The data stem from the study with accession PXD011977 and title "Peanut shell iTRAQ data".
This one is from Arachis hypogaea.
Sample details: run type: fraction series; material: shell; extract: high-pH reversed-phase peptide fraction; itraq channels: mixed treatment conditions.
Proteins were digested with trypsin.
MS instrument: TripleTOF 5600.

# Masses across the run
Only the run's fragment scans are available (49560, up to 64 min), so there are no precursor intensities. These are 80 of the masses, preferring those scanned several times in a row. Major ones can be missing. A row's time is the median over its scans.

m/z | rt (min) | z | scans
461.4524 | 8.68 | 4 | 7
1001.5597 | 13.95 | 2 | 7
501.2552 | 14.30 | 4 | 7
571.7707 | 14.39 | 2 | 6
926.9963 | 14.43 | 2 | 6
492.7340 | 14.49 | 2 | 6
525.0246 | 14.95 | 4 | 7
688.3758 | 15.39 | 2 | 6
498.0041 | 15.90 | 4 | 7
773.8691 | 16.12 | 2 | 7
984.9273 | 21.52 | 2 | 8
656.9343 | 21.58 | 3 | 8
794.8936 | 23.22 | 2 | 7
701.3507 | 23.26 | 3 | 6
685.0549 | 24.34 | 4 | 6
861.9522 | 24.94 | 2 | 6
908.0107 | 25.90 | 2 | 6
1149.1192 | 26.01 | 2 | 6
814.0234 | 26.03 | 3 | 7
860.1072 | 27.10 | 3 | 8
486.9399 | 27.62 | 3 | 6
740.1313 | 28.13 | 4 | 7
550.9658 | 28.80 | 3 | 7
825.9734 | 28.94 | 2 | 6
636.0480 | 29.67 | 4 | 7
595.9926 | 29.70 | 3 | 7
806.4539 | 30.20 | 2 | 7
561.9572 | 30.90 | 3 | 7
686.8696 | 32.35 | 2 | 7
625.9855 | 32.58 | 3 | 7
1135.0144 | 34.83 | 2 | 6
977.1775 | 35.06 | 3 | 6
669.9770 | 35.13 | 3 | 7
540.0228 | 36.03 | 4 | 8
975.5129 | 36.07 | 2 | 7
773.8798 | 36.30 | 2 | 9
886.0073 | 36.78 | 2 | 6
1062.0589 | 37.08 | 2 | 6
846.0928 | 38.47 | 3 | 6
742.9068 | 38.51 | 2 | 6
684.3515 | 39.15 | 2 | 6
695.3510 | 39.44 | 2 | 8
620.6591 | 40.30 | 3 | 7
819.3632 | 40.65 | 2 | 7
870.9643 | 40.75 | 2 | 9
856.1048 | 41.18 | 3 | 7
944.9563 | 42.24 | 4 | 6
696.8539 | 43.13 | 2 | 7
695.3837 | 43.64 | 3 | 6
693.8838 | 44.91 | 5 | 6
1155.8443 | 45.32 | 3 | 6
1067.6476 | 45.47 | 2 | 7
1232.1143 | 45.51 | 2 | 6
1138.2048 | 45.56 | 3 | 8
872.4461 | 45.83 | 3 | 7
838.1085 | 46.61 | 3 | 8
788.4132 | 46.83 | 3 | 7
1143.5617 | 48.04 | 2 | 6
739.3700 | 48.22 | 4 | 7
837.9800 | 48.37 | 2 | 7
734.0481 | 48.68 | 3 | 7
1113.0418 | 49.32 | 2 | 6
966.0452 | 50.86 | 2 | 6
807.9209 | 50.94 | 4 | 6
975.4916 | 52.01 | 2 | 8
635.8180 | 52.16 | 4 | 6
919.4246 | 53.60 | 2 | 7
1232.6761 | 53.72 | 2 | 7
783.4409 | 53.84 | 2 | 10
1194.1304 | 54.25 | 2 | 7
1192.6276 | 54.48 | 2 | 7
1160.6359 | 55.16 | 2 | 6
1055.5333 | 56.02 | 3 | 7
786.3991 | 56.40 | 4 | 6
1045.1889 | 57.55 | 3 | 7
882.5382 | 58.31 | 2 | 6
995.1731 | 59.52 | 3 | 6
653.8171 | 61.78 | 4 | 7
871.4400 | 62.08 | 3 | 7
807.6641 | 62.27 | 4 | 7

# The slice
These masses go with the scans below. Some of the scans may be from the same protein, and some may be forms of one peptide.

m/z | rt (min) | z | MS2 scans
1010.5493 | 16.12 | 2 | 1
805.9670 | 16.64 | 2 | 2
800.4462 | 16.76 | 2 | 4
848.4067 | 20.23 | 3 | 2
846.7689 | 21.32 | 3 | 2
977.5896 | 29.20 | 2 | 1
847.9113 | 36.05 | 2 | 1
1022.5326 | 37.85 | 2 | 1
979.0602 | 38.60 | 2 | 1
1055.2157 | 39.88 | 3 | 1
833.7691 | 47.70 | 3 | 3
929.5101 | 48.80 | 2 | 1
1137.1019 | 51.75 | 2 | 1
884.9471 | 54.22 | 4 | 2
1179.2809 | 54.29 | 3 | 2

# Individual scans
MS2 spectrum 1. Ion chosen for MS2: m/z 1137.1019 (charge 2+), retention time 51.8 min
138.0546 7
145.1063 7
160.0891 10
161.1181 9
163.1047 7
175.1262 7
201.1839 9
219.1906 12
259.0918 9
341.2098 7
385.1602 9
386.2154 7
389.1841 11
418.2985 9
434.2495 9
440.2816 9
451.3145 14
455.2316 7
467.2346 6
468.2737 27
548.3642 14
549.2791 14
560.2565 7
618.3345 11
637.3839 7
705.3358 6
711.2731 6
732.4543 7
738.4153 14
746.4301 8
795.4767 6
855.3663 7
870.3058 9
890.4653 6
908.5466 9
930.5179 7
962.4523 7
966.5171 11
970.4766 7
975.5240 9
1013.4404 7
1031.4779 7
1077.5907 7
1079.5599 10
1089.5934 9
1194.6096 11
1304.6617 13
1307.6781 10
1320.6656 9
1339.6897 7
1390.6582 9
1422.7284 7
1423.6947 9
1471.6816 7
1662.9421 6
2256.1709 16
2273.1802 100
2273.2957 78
Top hit: [iTRAQ8plex]-YAQAIDLYTQAIELNSR [probable]
From: Serine/threonine-protein phosphatase 5 (Ahy_B01g051504, A0A445AM10)
Annotated peaks: 440.2816 = a1, 468.2737 = b1, 618.3345 = y5, 738.4153 = b4, 930.5179 = y8, 966.5171 = b6, 1194.6096 = y10, 1307.6781 = y11, 1422.7284 = y12

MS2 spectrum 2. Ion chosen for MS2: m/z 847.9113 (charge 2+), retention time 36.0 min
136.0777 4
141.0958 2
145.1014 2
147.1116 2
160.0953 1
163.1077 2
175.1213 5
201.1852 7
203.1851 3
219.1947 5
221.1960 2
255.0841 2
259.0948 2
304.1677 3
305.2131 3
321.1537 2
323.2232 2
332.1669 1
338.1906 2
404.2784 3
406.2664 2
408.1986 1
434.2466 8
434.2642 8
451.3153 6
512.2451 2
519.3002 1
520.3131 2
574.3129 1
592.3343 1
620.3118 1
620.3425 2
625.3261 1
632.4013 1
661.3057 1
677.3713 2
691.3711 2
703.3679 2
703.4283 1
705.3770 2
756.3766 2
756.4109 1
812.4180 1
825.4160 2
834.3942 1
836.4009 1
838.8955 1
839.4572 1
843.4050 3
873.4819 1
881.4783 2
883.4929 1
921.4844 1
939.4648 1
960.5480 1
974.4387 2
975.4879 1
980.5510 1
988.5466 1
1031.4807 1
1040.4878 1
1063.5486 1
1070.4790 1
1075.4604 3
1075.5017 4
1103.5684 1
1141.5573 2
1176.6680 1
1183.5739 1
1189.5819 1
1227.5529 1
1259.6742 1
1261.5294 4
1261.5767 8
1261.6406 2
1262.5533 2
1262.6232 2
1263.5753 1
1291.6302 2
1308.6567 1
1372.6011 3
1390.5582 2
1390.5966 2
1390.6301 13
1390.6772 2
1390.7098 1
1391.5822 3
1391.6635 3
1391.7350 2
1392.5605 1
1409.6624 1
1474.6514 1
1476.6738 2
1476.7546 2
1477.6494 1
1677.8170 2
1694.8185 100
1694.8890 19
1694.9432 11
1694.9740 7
Top hit: [iTRAQ8plex]-EWTMSMLSSYR [secure]
From: Nuclear pore complex protein NUP205 (Ahy_A08g040763, A0A445C0L4)
Annotated peaks: 136.0777 = imm Y, 175.1213 = y1, 304.1677 = y5-H2O++, 305.2131 = cleaved tag, 321.1537 = y2-NH3, 338.1906 = y2, 406.2664 = a1, 408.1986 = y3-NH3, 434.2466 = b1, 512.2451 = y4, 592.3343 = a2, 620.3425 = b2, 625.3261 = y5, 703.3679 = b3-H2O, 756.3766 = y6, 825.4160 = y7-H2O, 834.3942 = b4-H2O, 838.8955 = prec-H2O++, 843.4050 = y7, 939.4648 = b5, 974.4387 = y8, 1070.4790 = b6, 1075.5017 = y9, 1183.5739 = b7, 1261.5767 = y10, 1694.8185 = prec

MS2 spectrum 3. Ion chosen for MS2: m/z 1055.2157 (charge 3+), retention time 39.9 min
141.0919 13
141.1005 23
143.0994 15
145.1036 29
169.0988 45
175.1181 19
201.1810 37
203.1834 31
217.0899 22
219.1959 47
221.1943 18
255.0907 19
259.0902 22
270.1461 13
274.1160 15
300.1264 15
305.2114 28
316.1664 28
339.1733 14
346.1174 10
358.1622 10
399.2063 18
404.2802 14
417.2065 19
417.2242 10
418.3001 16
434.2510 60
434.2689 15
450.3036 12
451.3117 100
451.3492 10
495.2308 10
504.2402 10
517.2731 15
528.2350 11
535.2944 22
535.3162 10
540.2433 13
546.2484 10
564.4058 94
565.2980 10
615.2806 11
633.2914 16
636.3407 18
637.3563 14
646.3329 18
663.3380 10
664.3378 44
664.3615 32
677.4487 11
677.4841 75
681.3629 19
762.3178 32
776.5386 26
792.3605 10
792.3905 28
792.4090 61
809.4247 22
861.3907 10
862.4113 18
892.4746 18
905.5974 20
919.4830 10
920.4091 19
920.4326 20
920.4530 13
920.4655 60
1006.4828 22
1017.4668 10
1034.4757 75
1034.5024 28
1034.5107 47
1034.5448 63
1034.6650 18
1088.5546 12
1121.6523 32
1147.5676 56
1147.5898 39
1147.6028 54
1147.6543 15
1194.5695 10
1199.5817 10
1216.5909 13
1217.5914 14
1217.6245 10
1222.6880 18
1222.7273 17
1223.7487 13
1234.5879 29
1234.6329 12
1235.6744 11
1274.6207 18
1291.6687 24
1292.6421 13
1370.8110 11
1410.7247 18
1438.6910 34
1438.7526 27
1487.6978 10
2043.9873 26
Top hit: [iTRAQ8plex]-ETEQQNISGFSTPAFTSEEVLLK[iTRAQ8plex] [secure]
From: Heat shock 70 kDa protein 17 (Ahy_B04g069022, A0A444ZBH3)
Annotated peaks: 270.1461 = int TPA, 305.2114 = cleaved tag, 316.1664 = int PAF, 358.1622 = int EEV, 417.2065 = int TPAF, 434.2510 = b1, 451.3117 = y1, 504.2402 = int PAFTS, 517.2731 = b2-H2O, 535.2944 = b2, 564.4058 = y2, 633.2914 = int PAFTSE, 636.3407 = a3, 646.3329 = b3-H2O, 664.3378 = b3, 677.4841 = y3, 776.5386 = y4, 792.4090 = b4, 892.4746 = a5, 905.5974 = y5, 920.4655 = b5, 1017.4668 = b6-NH3, 1034.5024 = b6, 1034.6650 = y6, 1121.6523 = y7, 1147.5898 = b7, 1216.5909 = b8-H2O, 1217.5914 = b8-NH3, 1222.7273 = y8, 1223.7487 = y8 13C, 1234.6329 = b8, 1274.6207 = b9-NH3, 1291.6687 = b9, 1410.7247 = a10, 1438.6910 = b10

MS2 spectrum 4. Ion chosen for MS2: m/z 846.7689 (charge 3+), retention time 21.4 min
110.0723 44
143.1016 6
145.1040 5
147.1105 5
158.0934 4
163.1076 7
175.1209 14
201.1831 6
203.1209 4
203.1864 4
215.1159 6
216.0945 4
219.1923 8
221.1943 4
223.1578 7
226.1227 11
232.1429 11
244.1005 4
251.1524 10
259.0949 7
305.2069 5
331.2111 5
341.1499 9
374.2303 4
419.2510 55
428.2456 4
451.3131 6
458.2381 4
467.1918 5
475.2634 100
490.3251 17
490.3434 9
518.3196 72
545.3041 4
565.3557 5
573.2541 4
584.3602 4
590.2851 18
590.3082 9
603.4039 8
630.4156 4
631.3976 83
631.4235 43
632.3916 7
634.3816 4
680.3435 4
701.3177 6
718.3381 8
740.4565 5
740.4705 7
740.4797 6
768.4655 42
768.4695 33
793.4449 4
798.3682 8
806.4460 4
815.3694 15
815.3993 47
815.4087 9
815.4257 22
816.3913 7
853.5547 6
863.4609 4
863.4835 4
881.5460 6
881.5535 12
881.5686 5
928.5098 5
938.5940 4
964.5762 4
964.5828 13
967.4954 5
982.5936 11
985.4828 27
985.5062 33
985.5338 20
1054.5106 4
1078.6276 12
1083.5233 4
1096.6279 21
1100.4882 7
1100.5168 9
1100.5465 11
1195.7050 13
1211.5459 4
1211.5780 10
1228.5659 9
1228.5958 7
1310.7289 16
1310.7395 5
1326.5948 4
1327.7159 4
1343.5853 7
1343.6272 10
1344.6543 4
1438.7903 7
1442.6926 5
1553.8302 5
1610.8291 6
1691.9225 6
Top hit: [iTRAQ8plex]-NVLHLTNVDQNGLPQN[Deamidated]GSVGR isolated at M+1 [probable]
From: Legume lectin domain-containing protein (Ahy_A07g036498, A0A445CGD5)
Annotated peaks: 110.0723 = imm H, 158.0934 = y1-NH3, 175.1209 = y1, 215.1159 = y2-NH3, 216.0945 = int TN, 223.1578 = int LH-CO, 226.1227 = int PQ, 232.1429 = y2, 251.1524 = int LH, 305.2069 = cleaved tag, 331.2111 = y3, 341.1499 = int PQN[Deamidated], 419.2510 = b1, 428.2456 = int LTNV, 458.2381 = y5-NH3, 475.2634 = y5, 490.3251 = a2, 518.3196 = b2, 573.2541 = y6-NH3, 590.2851 = y6, 603.4039 = a3, 631.3976 = b3, 632.3916 = b3 13C, 701.3177 = y7-NH3, 718.3381 = y7, 740.4705 = a4, 768.4655 = b4, 798.3682 = y8-NH3, 815.3993 = y8, 816.3913 = y8 13C, 853.5547 = a5, 881.5535 = b5, 928.5098 = y9, 964.5828 = b6-H2O, 967.4954 = y10-H2O, 982.5936 = b6, 985.5062 = y10, 1078.6276 = b7-H2O, 1096.6279 = b7, 1195.7050 = b8, 1310.7395 = b9, 1438.7903 = b10

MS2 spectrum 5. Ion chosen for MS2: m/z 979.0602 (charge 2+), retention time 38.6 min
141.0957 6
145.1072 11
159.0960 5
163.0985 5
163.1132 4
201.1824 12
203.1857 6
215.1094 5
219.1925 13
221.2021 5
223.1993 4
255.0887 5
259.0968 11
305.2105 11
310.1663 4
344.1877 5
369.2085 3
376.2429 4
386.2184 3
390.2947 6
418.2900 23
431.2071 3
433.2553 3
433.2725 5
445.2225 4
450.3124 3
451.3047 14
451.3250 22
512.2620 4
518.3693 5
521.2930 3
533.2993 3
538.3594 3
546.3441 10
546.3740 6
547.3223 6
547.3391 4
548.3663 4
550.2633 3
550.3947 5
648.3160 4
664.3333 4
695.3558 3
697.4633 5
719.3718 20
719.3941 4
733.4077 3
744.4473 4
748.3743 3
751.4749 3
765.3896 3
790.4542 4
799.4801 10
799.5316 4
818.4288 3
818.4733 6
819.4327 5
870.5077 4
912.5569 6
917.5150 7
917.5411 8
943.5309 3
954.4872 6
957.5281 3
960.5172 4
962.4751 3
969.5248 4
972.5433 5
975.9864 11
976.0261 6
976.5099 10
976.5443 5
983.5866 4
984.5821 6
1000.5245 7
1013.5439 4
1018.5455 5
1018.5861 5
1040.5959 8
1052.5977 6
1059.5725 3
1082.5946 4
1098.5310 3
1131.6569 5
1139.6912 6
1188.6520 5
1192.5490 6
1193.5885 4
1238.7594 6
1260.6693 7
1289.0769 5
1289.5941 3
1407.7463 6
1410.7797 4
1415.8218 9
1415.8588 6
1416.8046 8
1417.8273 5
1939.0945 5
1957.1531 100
Top hit: [iTRAQ8plex]-IEGDVVTLEFVK[iTRAQ8plex] [secure]
From: Serine/threonine-protein phosphatase 5 (Ahy_B01g051504, A0A445AM10)
Annotated peaks: 305.2105 = cleaved tag, 390.2947 = a1, 418.2900 = b1, 451.3250 = y1, 547.3391 = b2, 550.3947 = y2, 697.4633 = y3, 719.3941 = b4, 790.4542 = a5, 818.4733 = b5, 917.5150 = b6, 1000.5245 = b7-H2O, 1018.5861 = b7, 1040.5959 = y6, 1131.6569 = b8, 1139.6912 = y7, 1238.7594 = y8, 1260.6693 = b9, 1407.7463 = b10, 1410.7797 = y10, 1957.1531 = prec

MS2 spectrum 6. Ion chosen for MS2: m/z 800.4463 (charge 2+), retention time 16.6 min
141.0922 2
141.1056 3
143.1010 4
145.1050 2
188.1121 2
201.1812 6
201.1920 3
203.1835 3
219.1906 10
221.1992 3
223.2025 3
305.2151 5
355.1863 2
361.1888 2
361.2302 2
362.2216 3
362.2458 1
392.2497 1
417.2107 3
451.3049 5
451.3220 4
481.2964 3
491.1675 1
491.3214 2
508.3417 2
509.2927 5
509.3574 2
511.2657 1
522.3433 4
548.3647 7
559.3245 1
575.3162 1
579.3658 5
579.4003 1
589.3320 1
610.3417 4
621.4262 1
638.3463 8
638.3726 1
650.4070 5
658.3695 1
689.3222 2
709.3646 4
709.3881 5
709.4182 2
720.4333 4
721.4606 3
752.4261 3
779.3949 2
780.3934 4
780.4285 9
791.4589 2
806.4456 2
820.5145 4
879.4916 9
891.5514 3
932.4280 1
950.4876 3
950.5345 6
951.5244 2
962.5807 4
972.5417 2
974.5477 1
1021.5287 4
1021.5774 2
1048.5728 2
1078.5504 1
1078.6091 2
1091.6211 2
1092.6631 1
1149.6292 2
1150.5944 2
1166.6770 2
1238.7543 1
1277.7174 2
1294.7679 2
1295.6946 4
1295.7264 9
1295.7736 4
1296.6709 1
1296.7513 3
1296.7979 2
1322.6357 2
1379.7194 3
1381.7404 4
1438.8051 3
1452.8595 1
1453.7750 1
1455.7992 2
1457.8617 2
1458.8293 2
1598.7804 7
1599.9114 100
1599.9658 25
Top hit: [iTRAQ8plex]-GFEAAVAAGAK[iTRAQ8plex] [secure]
From: hydroxymethylglutaryl-CoA lyase (Ahy_A04g017695, A0A445DBS4)
Annotated peaks: 305.2151 = cleaved tag, 361.2302 = y5++, 362.2458 = b1, 451.3220 = y1, 481.2964 = a2, 509.2927 = b2, 522.3433 = y2, 579.3658 = y3, 610.3417 = a3, 638.3463 = b3, 650.4070 = y4, 709.3881 = b4, 721.4606 = y5, 752.4261 = a5, 780.4285 = b5, 791.4589 = prec-H2O++, 820.5145 = y6, 879.4916 = b6, 891.5514 = y7, 950.5345 = b7, 951.5244 = b7 13C, 962.5807 = y8, 1021.5774 = b8, 1078.6091 = b9, 1091.6211 = y9, 1149.6292 = b10

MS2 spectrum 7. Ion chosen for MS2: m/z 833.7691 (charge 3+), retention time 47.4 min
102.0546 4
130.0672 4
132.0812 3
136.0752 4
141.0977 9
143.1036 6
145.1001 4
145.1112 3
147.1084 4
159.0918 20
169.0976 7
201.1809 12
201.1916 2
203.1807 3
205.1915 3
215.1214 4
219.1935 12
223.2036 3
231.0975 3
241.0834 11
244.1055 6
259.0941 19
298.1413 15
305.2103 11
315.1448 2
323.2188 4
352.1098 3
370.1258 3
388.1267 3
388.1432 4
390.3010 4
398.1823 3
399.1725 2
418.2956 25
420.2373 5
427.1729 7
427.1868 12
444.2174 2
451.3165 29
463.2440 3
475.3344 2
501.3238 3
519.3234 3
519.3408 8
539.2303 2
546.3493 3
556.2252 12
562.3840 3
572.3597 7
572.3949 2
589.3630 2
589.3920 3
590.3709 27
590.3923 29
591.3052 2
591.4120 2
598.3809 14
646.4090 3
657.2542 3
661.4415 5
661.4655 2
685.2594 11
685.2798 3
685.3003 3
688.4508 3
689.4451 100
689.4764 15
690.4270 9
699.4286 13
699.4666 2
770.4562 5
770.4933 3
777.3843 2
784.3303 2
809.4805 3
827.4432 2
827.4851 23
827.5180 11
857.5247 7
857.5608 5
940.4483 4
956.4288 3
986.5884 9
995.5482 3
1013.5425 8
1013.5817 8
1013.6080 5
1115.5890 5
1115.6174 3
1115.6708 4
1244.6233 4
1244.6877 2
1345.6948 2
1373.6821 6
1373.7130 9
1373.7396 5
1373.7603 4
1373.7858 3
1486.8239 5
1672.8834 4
Top hit: [iTRAQ8plex]-ITAVPAEEEEIWGATFK[iTRAQ8plex] [secure]
From: DUF3700 domain-containing protein (Ahy_A04g021262, A0A445DK59)
Annotated peaks: 102.0546 = imm E, 141.0977 = int PA-CO, 159.0918 = imm W, 169.0976 = int PA, 231.0975 = int EE-CO, 241.0834 = int EE-H2O, 244.1055 = int WG, 259.0941 = int EE, 298.1413 = int PAE, 305.2103 = cleaved tag, 315.1448 = int WGA, 370.1258 = int EEE-H2O, 388.1267 = int EEE, 390.3010 = a1, 418.2956 = b1, 427.1729 = int PAEE, 451.3165 = y1, 501.3238 = b2-H2O, 519.3408 = b2, 556.2252 = int PAEEE, 562.3840 = a3, 572.3597 = b3-H2O, 590.3709 = b3, 598.3809 = y2, 661.4415 = a4, 685.2594 = int PAEEEE, 689.4451 = b4, 699.4286 = y3, 770.4562 = y4, 809.4805 = y5-H2O, 827.4851 = y5, 857.5247 = b6, 986.5884 = b7, 995.5482 = y6-H2O, 1013.5817 = y6, 1115.6174 = b8, 1244.6877 = b9, 1345.6948 = a10, 1373.7130 = b10, 1486.8239 = b11, 1672.8834 = b12

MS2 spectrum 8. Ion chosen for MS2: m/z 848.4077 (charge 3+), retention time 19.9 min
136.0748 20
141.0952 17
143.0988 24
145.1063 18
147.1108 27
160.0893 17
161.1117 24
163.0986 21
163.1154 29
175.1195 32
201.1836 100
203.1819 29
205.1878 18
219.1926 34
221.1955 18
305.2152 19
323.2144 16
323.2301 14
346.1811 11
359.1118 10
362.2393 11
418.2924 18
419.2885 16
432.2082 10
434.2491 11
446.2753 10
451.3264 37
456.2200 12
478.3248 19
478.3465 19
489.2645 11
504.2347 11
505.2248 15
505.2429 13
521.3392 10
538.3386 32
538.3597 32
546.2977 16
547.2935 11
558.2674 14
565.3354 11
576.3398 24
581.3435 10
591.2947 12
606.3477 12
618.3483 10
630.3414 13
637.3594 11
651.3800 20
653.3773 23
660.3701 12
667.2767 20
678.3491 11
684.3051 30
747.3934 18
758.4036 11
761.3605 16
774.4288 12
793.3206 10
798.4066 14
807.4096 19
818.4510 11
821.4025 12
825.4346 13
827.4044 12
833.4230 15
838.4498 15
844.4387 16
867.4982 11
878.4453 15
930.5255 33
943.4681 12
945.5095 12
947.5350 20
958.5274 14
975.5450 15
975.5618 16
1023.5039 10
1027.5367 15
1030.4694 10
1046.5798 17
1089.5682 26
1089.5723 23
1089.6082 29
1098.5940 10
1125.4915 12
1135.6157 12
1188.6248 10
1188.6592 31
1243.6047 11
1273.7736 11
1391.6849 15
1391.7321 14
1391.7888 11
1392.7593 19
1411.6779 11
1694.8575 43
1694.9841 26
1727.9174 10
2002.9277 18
Top hit: [iTRAQ8plex]-Q[Deamidated]EANDSRTFGPVQM[Oxidation]TDIVGR isolated at M+1 [uncertain] or [iTRAQ8plex]-QEANDSRTFGPVQM[Oxidation]TDIVGR isolated at M+2 [outside chance] or [iTRAQ8plex]-QEAN[Deamidated]DSRTFGPVQM[Oxidation]TDIVGR isolated at M+1 [outside chance]
Deamidation and a 13C precursor both add about 1 Da.
From: Peptidase S26 domain-containing protein (Ahy_B02g058613, A0A445AEZ7), if the peptide is right
Annotated peaks for the leading candidate: 175.1195 = y1, 305.2152 = cleaved tag, 434.2491 = b1, 606.3477 = a3, 660.3701 = y6, 807.4096 = y7, 1188.6248 = y11, 1411.6779 = b10

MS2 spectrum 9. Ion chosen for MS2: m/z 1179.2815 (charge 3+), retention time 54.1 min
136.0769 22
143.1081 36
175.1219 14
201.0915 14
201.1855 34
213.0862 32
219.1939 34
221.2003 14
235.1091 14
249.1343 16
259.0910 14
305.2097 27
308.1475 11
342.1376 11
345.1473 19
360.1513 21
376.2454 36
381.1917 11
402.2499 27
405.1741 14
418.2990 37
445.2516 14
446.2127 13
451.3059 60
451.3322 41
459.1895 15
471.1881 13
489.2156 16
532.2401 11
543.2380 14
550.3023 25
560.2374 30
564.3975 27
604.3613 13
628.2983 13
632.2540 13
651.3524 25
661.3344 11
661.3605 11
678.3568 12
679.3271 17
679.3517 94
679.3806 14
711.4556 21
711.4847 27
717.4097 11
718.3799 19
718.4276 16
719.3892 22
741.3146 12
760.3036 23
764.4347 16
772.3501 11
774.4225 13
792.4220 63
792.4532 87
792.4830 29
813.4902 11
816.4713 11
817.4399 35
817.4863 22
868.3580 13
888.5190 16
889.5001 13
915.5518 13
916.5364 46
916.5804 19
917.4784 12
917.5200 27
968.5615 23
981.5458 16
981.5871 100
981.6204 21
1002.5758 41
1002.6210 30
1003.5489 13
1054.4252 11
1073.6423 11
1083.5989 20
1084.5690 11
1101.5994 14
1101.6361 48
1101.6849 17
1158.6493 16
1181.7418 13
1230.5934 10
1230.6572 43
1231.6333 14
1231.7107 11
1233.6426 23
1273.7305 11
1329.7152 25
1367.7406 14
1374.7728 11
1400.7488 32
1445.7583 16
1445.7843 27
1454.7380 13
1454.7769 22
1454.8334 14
Top hit: [iTRAQ8plex]-LANDVVPGYSFGC[Carbamidomethyl]VNAISGESIPAQGLLGLGR [probable]
From: Peptidase A1 domain-containing protein (Ahy_A08g038528, A0A445BTN3)
Annotated peaks: 136.0769 = imm Y, 175.1219 = y1, 305.2097 = cleaved tag, 402.2499 = y4, 418.2990 = b1, 718.3799 = b4, 719.3892 = y15-NH3++, 813.4902 = y8, 817.4863 = b5, 916.5364 = b6, 917.5200 = y19-H2O++, 981.5871 = y10, 1181.7418 = y12, 1233.6426 = b9, 1367.7406 = y14, 1400.7488 = y28-H2O++, 1454.7769 = y15

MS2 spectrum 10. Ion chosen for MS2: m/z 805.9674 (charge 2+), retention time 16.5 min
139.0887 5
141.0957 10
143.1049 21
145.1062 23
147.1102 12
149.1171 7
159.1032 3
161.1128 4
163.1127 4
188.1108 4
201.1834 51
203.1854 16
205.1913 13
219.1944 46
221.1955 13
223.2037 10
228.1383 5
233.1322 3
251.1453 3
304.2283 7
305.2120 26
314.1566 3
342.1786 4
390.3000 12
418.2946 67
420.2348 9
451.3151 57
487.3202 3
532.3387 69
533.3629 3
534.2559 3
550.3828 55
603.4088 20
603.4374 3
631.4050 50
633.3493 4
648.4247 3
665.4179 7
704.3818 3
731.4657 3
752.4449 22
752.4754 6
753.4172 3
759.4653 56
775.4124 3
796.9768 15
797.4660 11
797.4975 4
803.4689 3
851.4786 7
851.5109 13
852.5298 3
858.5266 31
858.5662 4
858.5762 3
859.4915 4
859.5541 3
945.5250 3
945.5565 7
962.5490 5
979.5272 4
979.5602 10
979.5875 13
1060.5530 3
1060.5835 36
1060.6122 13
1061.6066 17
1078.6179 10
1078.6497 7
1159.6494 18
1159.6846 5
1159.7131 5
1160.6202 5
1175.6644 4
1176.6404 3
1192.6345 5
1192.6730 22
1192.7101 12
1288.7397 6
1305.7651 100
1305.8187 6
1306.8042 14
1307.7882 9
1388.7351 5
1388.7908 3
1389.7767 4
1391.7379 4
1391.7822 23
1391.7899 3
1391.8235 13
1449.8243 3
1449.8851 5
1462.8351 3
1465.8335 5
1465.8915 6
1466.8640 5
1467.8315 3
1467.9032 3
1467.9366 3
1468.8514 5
Top hit: [iTRAQ8plex]-LNVQVSDVK[iTRAQ8plex] isolated at M+1 [probable]
From: malate dehydrogenase (Ahy_B09g097821, A0A444XPX7)
Annotated peaks: 305.2120 = cleaved tag, 342.1786 = int NVQ, 390.3000 = a1, 418.2946 = b1, 451.3151 = y1, 532.3387 = b2, 533.3629 = y2-NH3, 550.3828 = y2, 603.4088 = a3, 631.4050 = b3, 665.4179 = y3, 731.4657 = a4, 752.4449 = y4, 759.4653 = b4, 796.9768 = prec-NH3++, 797.4660 = prec-NH3++ 13C, 851.5109 = y5, 858.5266 = b5, 945.5565 = b6, 962.5490 = y6-NH3, 979.5602 = y6, 1060.5835 = b7, 1060.6122 = y7-H2O, 1061.6066 = y7-NH3, 1078.6497 = y7, 1159.6494 = b8, 1175.6644 = y8-NH3, 1192.6730 = y8

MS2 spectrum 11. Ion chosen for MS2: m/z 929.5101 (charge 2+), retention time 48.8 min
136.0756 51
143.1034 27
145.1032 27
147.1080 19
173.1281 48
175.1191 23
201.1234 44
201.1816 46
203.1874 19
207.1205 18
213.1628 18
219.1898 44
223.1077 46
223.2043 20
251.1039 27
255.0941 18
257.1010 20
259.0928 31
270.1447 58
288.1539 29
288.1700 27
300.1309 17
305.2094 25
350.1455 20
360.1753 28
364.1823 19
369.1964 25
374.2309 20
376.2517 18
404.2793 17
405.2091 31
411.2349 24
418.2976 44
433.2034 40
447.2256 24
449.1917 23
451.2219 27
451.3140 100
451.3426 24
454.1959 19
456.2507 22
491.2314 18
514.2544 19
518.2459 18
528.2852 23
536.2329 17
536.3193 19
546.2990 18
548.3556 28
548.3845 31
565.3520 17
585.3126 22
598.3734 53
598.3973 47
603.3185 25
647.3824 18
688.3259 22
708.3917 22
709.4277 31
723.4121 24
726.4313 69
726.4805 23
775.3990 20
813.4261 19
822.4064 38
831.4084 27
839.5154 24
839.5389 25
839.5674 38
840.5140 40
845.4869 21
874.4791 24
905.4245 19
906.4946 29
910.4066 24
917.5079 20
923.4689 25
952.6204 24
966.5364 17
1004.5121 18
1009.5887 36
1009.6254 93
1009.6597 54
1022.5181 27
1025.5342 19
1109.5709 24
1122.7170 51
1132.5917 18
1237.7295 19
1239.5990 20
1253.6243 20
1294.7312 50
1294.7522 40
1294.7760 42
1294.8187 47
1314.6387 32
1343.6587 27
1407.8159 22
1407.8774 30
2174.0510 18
Top hit: TVSYLGDLGLLQFK[iTRAQ8plex] [secure]
From: V-type proton ATPase subunit a (Ahy_B03g068060, A0A445A8H3)
Annotated peaks: 136.0756 = imm Y, 173.1281 = a2, 201.1234 = b2, 270.1447 = b3-H2O, 288.1539 = b3, 305.2094 = cleaved tag, 364.1823 = int SYL, 433.2034 = b4-H2O, 451.2219 = b4, 451.3140 = y1, 546.2990 = b5-H2O, 598.3973 = y2, 603.3185 = b6-H2O, 709.4277 = y3-NH3, 726.4313 = y3, 831.4084 = b8-H2O, 839.5389 = y4, 952.6204 = y5, 1009.6254 = y6, 1122.7170 = y7, 1132.5917 = b11, 1237.7295 = y8, 1294.7760 = y9, 1407.8774 = y10

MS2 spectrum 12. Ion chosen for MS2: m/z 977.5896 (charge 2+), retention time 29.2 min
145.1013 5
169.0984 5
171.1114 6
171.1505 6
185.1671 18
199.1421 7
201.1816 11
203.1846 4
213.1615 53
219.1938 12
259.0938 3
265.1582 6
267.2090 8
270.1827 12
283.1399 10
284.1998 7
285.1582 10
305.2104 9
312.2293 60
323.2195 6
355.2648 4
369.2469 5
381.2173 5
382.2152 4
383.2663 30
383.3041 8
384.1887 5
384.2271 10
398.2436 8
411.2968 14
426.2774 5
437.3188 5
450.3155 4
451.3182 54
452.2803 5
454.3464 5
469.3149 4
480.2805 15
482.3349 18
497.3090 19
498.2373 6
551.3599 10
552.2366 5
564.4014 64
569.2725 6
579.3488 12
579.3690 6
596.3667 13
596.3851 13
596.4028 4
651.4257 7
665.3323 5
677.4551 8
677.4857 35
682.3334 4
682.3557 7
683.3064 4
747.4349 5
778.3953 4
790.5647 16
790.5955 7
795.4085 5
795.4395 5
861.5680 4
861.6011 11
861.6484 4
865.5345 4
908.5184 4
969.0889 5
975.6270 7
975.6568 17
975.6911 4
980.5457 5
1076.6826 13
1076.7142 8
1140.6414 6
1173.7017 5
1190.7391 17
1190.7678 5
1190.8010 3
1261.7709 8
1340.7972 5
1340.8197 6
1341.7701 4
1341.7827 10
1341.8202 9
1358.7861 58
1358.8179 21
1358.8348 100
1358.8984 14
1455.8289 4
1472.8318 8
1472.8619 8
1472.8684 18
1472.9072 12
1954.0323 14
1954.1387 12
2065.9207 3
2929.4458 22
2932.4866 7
Top hit: VLVVANPANTNALILK[iTRAQ8plex] [secure]
From: malate dehydrogenase (Ahy_B09g097821, A0A444XPX7)
Annotated peaks: 169.0984 = int PA, 171.1114 = int VA, 171.1505 = int VV-CO, 185.1671 = a2, 199.1421 = int VV, 213.1615 = b2, 270.1827 = int VVA, 283.1399 = int ANP, 285.1582 = int VAN, 305.2104 = cleaved tag, 312.2293 = b3, 383.2663 = int LVVA, 383.3041 = a4, 384.1887 = int PANT, 384.2271 = int VVAN, 411.2968 = b4, 451.3182 = y1, 482.3349 = b5, 498.2373 = int PANTN, 564.4014 = y2, 569.2725 = int PANTNA, 579.3488 = b6-NH3, 596.3851 = b6, 677.4857 = y3, 747.4349 = b8-NH3, 790.5647 = y4, 861.6011 = y5, 969.0889 = prec-NH3++, 975.6568 = y6, 1076.6826 = y7, 1173.7017 = y8-NH3, 1190.7391 = y8, 1261.7709 = y9, 1340.8197 = y10-H2O, 1341.8202 = y10-NH3, 1358.8348 = y10, 1455.8289 = y11-NH3, 1472.8684 = y11

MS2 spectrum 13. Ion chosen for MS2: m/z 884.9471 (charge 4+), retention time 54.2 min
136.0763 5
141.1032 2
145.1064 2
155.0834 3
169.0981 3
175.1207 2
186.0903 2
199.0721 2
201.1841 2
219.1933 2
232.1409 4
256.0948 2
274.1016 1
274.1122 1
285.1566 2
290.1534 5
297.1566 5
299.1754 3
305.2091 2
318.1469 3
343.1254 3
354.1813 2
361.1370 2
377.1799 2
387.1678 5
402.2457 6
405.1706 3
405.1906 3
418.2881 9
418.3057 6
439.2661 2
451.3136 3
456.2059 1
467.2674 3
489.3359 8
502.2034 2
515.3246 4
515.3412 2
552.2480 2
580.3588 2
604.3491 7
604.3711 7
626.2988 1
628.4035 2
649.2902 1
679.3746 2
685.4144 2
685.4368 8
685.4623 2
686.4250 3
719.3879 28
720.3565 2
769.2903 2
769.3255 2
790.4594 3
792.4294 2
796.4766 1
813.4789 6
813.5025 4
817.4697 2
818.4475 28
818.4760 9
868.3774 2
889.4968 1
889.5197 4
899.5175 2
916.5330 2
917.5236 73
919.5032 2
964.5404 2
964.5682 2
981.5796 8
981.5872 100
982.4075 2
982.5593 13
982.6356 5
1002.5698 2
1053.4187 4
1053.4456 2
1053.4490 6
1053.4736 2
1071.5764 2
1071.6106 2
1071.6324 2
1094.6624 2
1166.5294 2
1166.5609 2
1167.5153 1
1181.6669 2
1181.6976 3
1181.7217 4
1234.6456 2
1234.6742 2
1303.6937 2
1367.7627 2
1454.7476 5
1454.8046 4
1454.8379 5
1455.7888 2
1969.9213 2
Relative to scan 9, the neutral mass is about 0.94 Da heavier. Recurring here: that scan's b1, y1, y4, y8, y10, y14 and y15.
Top hit: [iTRAQ8plex]-LAN[Deamidated]DVVPGYSFGC[Carbamidomethyl]VNAISGESIPAQGLLGLGR [secure]
From: Peptidase A1 domain-containing protein (Ahy_A08g038528, A0A445BTN3)
Annotated peaks: 136.0763 = imm Y, 141.1032 = int PA-CO, 155.0834 = int PG, 169.0981 = int PA, 175.1207 = y1, 186.0903 = int NA, 232.1409 = y2, 256.0948 = int SGE-H2O, 274.1016 = int SGE, 285.1566 = int VNA, 297.1566 = int PAQ, 299.1754 = int NAI, 305.2091 = cleaved tag, 318.1469 = int PGY, 354.1813 = int PAQG, 361.1370 = int SGES, 402.2457 = y4, 405.1706 = int PGYS, 418.2881 = b1, 467.2674 = int PAQGL, 489.3359 = b2, 515.3246 = y5, 552.2480 = int PGYSF, 604.3711 = b3, 628.4035 = y6, 685.4368 = y7, 719.3879 = b4, 790.4594 = a5, 796.4766 = y8-NH3, 813.5025 = y8, 818.4475 = b5, 889.5197 = a6, 899.5175 = b6-H2O, 917.5236 = b6, 964.5682 = y10-NH3, 981.5872 = y10, 1071.6106 = b8, 1094.6624 = y11, 1181.6976 = y12, 1234.6742 = b9, 1303.6937 = b10-H2O, 1367.7627 = y14, 1454.8046 = y15, 1455.7888 = y15 13C, 1969.9213 = b16

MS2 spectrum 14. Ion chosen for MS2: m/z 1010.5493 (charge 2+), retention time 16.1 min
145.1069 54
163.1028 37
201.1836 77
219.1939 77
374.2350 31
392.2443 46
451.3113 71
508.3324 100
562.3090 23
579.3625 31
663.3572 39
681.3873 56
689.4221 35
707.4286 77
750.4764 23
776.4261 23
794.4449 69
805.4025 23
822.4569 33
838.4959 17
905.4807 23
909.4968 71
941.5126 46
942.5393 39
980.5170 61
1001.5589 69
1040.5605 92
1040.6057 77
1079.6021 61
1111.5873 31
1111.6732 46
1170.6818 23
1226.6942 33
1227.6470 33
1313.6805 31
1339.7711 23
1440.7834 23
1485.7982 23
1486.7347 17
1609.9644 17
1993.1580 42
Top hit: [iTRAQ8plex]-STSTLFVASDQAGK[iTRAQ8plex] [secure]
From: DUF3700 domain-containing protein (Ahy_A04g021262, A0A445DK59)
Annotated peaks: 392.2443 = b1, 451.3113 = y1, 508.3324 = y2, 562.3090 = b3-H2O, 579.3625 = y3, 663.3572 = b4-H2O, 681.3873 = b4, 689.4221 = y4-H2O, 707.4286 = y4, 776.4261 = b5-H2O, 794.4449 = b5, 805.4025 = y5-NH3, 822.4569 = y5, 909.4968 = y6, 941.5126 = b6, 980.5170 = y7, 1001.5589 = prec-H2O++, 1040.6057 = b7, 1079.6021 = y8, 1111.5873 = b8, 1226.6942 = y9, 1313.6805 = b10, 1339.7711 = y10, 1440.7834 = y11

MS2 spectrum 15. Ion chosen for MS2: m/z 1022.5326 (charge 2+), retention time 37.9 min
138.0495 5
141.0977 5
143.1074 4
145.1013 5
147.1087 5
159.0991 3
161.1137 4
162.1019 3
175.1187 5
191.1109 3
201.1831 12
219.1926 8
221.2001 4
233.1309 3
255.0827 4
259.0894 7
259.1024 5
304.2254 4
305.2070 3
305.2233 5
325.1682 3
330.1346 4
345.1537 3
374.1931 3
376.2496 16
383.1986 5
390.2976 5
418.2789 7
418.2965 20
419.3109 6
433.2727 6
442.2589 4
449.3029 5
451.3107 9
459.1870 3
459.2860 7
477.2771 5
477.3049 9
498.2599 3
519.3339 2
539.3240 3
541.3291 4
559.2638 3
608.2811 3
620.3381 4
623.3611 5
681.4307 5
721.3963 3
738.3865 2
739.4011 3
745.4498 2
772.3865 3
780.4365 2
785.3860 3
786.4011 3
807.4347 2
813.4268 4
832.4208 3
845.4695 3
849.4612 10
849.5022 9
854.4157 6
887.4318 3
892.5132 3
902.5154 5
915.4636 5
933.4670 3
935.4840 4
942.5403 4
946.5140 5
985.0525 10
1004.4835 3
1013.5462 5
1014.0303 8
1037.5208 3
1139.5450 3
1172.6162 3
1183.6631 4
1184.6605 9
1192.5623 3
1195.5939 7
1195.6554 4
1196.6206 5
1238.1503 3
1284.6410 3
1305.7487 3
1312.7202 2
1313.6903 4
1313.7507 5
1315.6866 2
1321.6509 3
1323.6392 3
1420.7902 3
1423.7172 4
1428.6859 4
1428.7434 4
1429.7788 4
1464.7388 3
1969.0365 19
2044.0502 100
Top hit: [iTRAQ8plex]-ATPFQPYSEVFGLQR [secure]
From: Chlorophyll a-b binding protein, chloroplastic (Ahy_A02g006766, A0A445EAT1)
Annotated peaks: 175.1187 = y1, 305.2070 = cleaved tag, 376.2496 = b1, 449.3029 = a2, 459.2860 = b2-H2O, 477.3049 = b2, 620.3381 = y5, 721.3963 = b4, 832.4208 = b5-NH3, 849.4612 = b5, 935.4840 = y8, 946.5140 = b6, 1013.5462 = prec-H2O++, 1014.0303 = prec-NH3++, 1195.5939 = y10, 1196.6206 = b8, 1323.6392 = y11, 2044.0502 = prec

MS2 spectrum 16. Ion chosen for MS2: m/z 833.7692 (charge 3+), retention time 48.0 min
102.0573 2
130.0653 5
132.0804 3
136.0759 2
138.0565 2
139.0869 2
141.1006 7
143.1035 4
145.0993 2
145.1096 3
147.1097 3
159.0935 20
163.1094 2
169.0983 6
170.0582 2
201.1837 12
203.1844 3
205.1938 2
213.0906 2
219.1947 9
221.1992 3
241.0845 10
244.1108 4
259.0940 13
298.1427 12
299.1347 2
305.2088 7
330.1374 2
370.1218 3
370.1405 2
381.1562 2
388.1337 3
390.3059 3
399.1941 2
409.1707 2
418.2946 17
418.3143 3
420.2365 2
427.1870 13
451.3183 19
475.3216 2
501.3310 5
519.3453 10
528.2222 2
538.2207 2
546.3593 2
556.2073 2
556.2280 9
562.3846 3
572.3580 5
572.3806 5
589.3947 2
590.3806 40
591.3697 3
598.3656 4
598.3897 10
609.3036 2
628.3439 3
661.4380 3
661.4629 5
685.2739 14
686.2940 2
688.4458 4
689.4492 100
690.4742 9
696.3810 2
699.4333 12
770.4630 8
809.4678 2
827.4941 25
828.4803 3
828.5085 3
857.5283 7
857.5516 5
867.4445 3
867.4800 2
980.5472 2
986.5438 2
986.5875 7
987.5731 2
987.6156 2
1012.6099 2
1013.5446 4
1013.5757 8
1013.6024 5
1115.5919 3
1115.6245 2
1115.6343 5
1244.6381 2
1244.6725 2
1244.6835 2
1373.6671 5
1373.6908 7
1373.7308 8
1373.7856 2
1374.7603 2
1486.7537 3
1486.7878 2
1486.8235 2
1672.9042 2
Same precursor as scan 7. The peaks in common include scan 7's b10, b12, y1, y2, y3, y4, y5 and y6.
Top hit: [iTRAQ8plex]-ITAVPAEEEEIWGATFK[iTRAQ8plex] [secure]
From: DUF3700 domain-containing protein (Ahy_A04g021262, A0A445DK59)
Annotated peaks: 102.0573 = imm E, 141.1006 = int PA-CO, 159.0935 = imm W, 169.0983 = int PA, 241.0845 = int EE-H2O, 244.1108 = int WG, 259.0940 = int EE, 298.1427 = int PAE, 305.2088 = cleaved tag, 370.1218 = int EEE-H2O, 388.1337 = int EEE, 390.3059 = a1, 418.2946 = b1, 427.1870 = int PAEE, 451.3183 = y1, 501.3310 = b2-H2O, 519.3453 = b2, 556.2280 = int PAEEE, 562.3846 = a3, 572.3806 = b3-H2O, 590.3806 = b3, 598.3897 = y2, 628.3439 = y8++, 661.4629 = a4, 685.2739 = int PAEEEE, 689.4492 = b4, 699.4333 = y3, 770.4630 = y4, 809.4678 = y5-H2O, 827.4941 = y5, 828.5085 = y5 13C, 857.5283 = b6, 986.5875 = b7, 1013.5757 = y6, 1115.6245 = b8, 1244.6725 = b9, 1373.6908 = b10, 1486.7878 = b11, 1672.9042 = b12

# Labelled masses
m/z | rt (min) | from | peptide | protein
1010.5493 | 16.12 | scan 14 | [iTRAQ8plex]-STSTLFVASDQAGK[iTRAQ8plex] | DUF3700 domain-containing protein (A0A445DK59)
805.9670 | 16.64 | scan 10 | [iTRAQ8plex]-LNVQVSDVK[iTRAQ8plex] isolated at M+1 | malate dehydrogenase (A0A444XPX7)
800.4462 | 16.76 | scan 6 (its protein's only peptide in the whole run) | [iTRAQ8plex]-GFEAAVAAGAK[iTRAQ8plex] | hydroxymethylglutaryl-CoA lyase (A0A445DBS4) (rests on one peptide)
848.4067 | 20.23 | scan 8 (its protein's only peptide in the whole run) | [iTRAQ8plex]-Q[Deamidated]EANDSRTFGPVQM[Oxidation]TDIVGR isolated at M+1 (only a guess) | Peptidase S26 domain-containing protein (A0A445AEZ7), if the peptide is right (rests on one peptide)
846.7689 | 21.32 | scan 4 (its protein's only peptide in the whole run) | [iTRAQ8plex]-NVLHLTNVDQNGLPQN[Deamidated]GSVGR isolated at M+1 | Legume lectin domain-containing protein (A0A445CGD5) (rests on one peptide)
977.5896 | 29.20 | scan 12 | VLVVANPANTNALILK[iTRAQ8plex] | malate dehydrogenase (A0A444XPX7)
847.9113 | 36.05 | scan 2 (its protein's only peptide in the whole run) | [iTRAQ8plex]-EWTMSMLSSYR | Nuclear pore complex protein NUP205 (A0A445C0L4) (rests on one peptide)
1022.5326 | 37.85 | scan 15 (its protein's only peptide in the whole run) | [iTRAQ8plex]-ATPFQPYSEVFGLQR | Chlorophyll a-b binding protein, chloroplastic (A0A445EAT1) (rests on one peptide)
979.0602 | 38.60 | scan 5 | [iTRAQ8plex]-IEGDVVTLEFVK[iTRAQ8plex] | Serine/threonine-protein phosphatase 5 (A0A445AM10)
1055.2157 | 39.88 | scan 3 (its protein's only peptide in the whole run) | [iTRAQ8plex]-ETEQQNISGFSTPAFTSEEVLLK[iTRAQ8plex] | Heat shock 70 kDa protein 17 (A0A444ZBH3) (rests on one peptide)
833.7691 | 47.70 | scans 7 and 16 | [iTRAQ8plex]-ITAVPAEEEEIWGATFK[iTRAQ8plex] | DUF3700 domain-containing protein (A0A445DK59)
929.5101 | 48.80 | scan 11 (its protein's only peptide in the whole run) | TVSYLGDLGLLQFK[iTRAQ8plex] | V-type proton ATPase subunit a (A0A445A8H3) (rests on one peptide)
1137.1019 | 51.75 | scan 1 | [iTRAQ8plex]-YAQAIDLYTQAIELNSR | Serine/threonine-protein phosphatase 5 (A0A445AM10)
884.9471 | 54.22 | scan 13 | [iTRAQ8plex]-LAN[Deamidated]DVVPGYSFGC[Carbamidomethyl]VNAISGESIPAQGLLGLGR | Peptidase A1 domain-containing protein (A0A445BTN3)
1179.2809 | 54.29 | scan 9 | [iTRAQ8plex]-LANDVVPGYSFGC[Carbamidomethyl]VNAISGESIPAQGLLGLGR | Peptidase A1 domain-containing protein (A0A445BTN3)

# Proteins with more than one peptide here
- Scans 1 and 5: 2 peptides of Serine/threonine-protein phosphatase 5 (Ahy_B01g051504, A0A445AM10). These scans cover residues 27-43 and 222-233 of its 539 residues.
- Scans 7, 14 and 16: 2 peptides of DUF3700 domain-containing protein (Ahy_A04g021262, A0A445DK59). These scans cover residues 140-153 and 209-225 of its 236 residues.
- Scans 10 and 12: 2 peptides of malate dehydrogenase (Ahy_B09g097821, A0A444XPX7). These scans cover residues 127-142 and 172-180 of its 420 residues.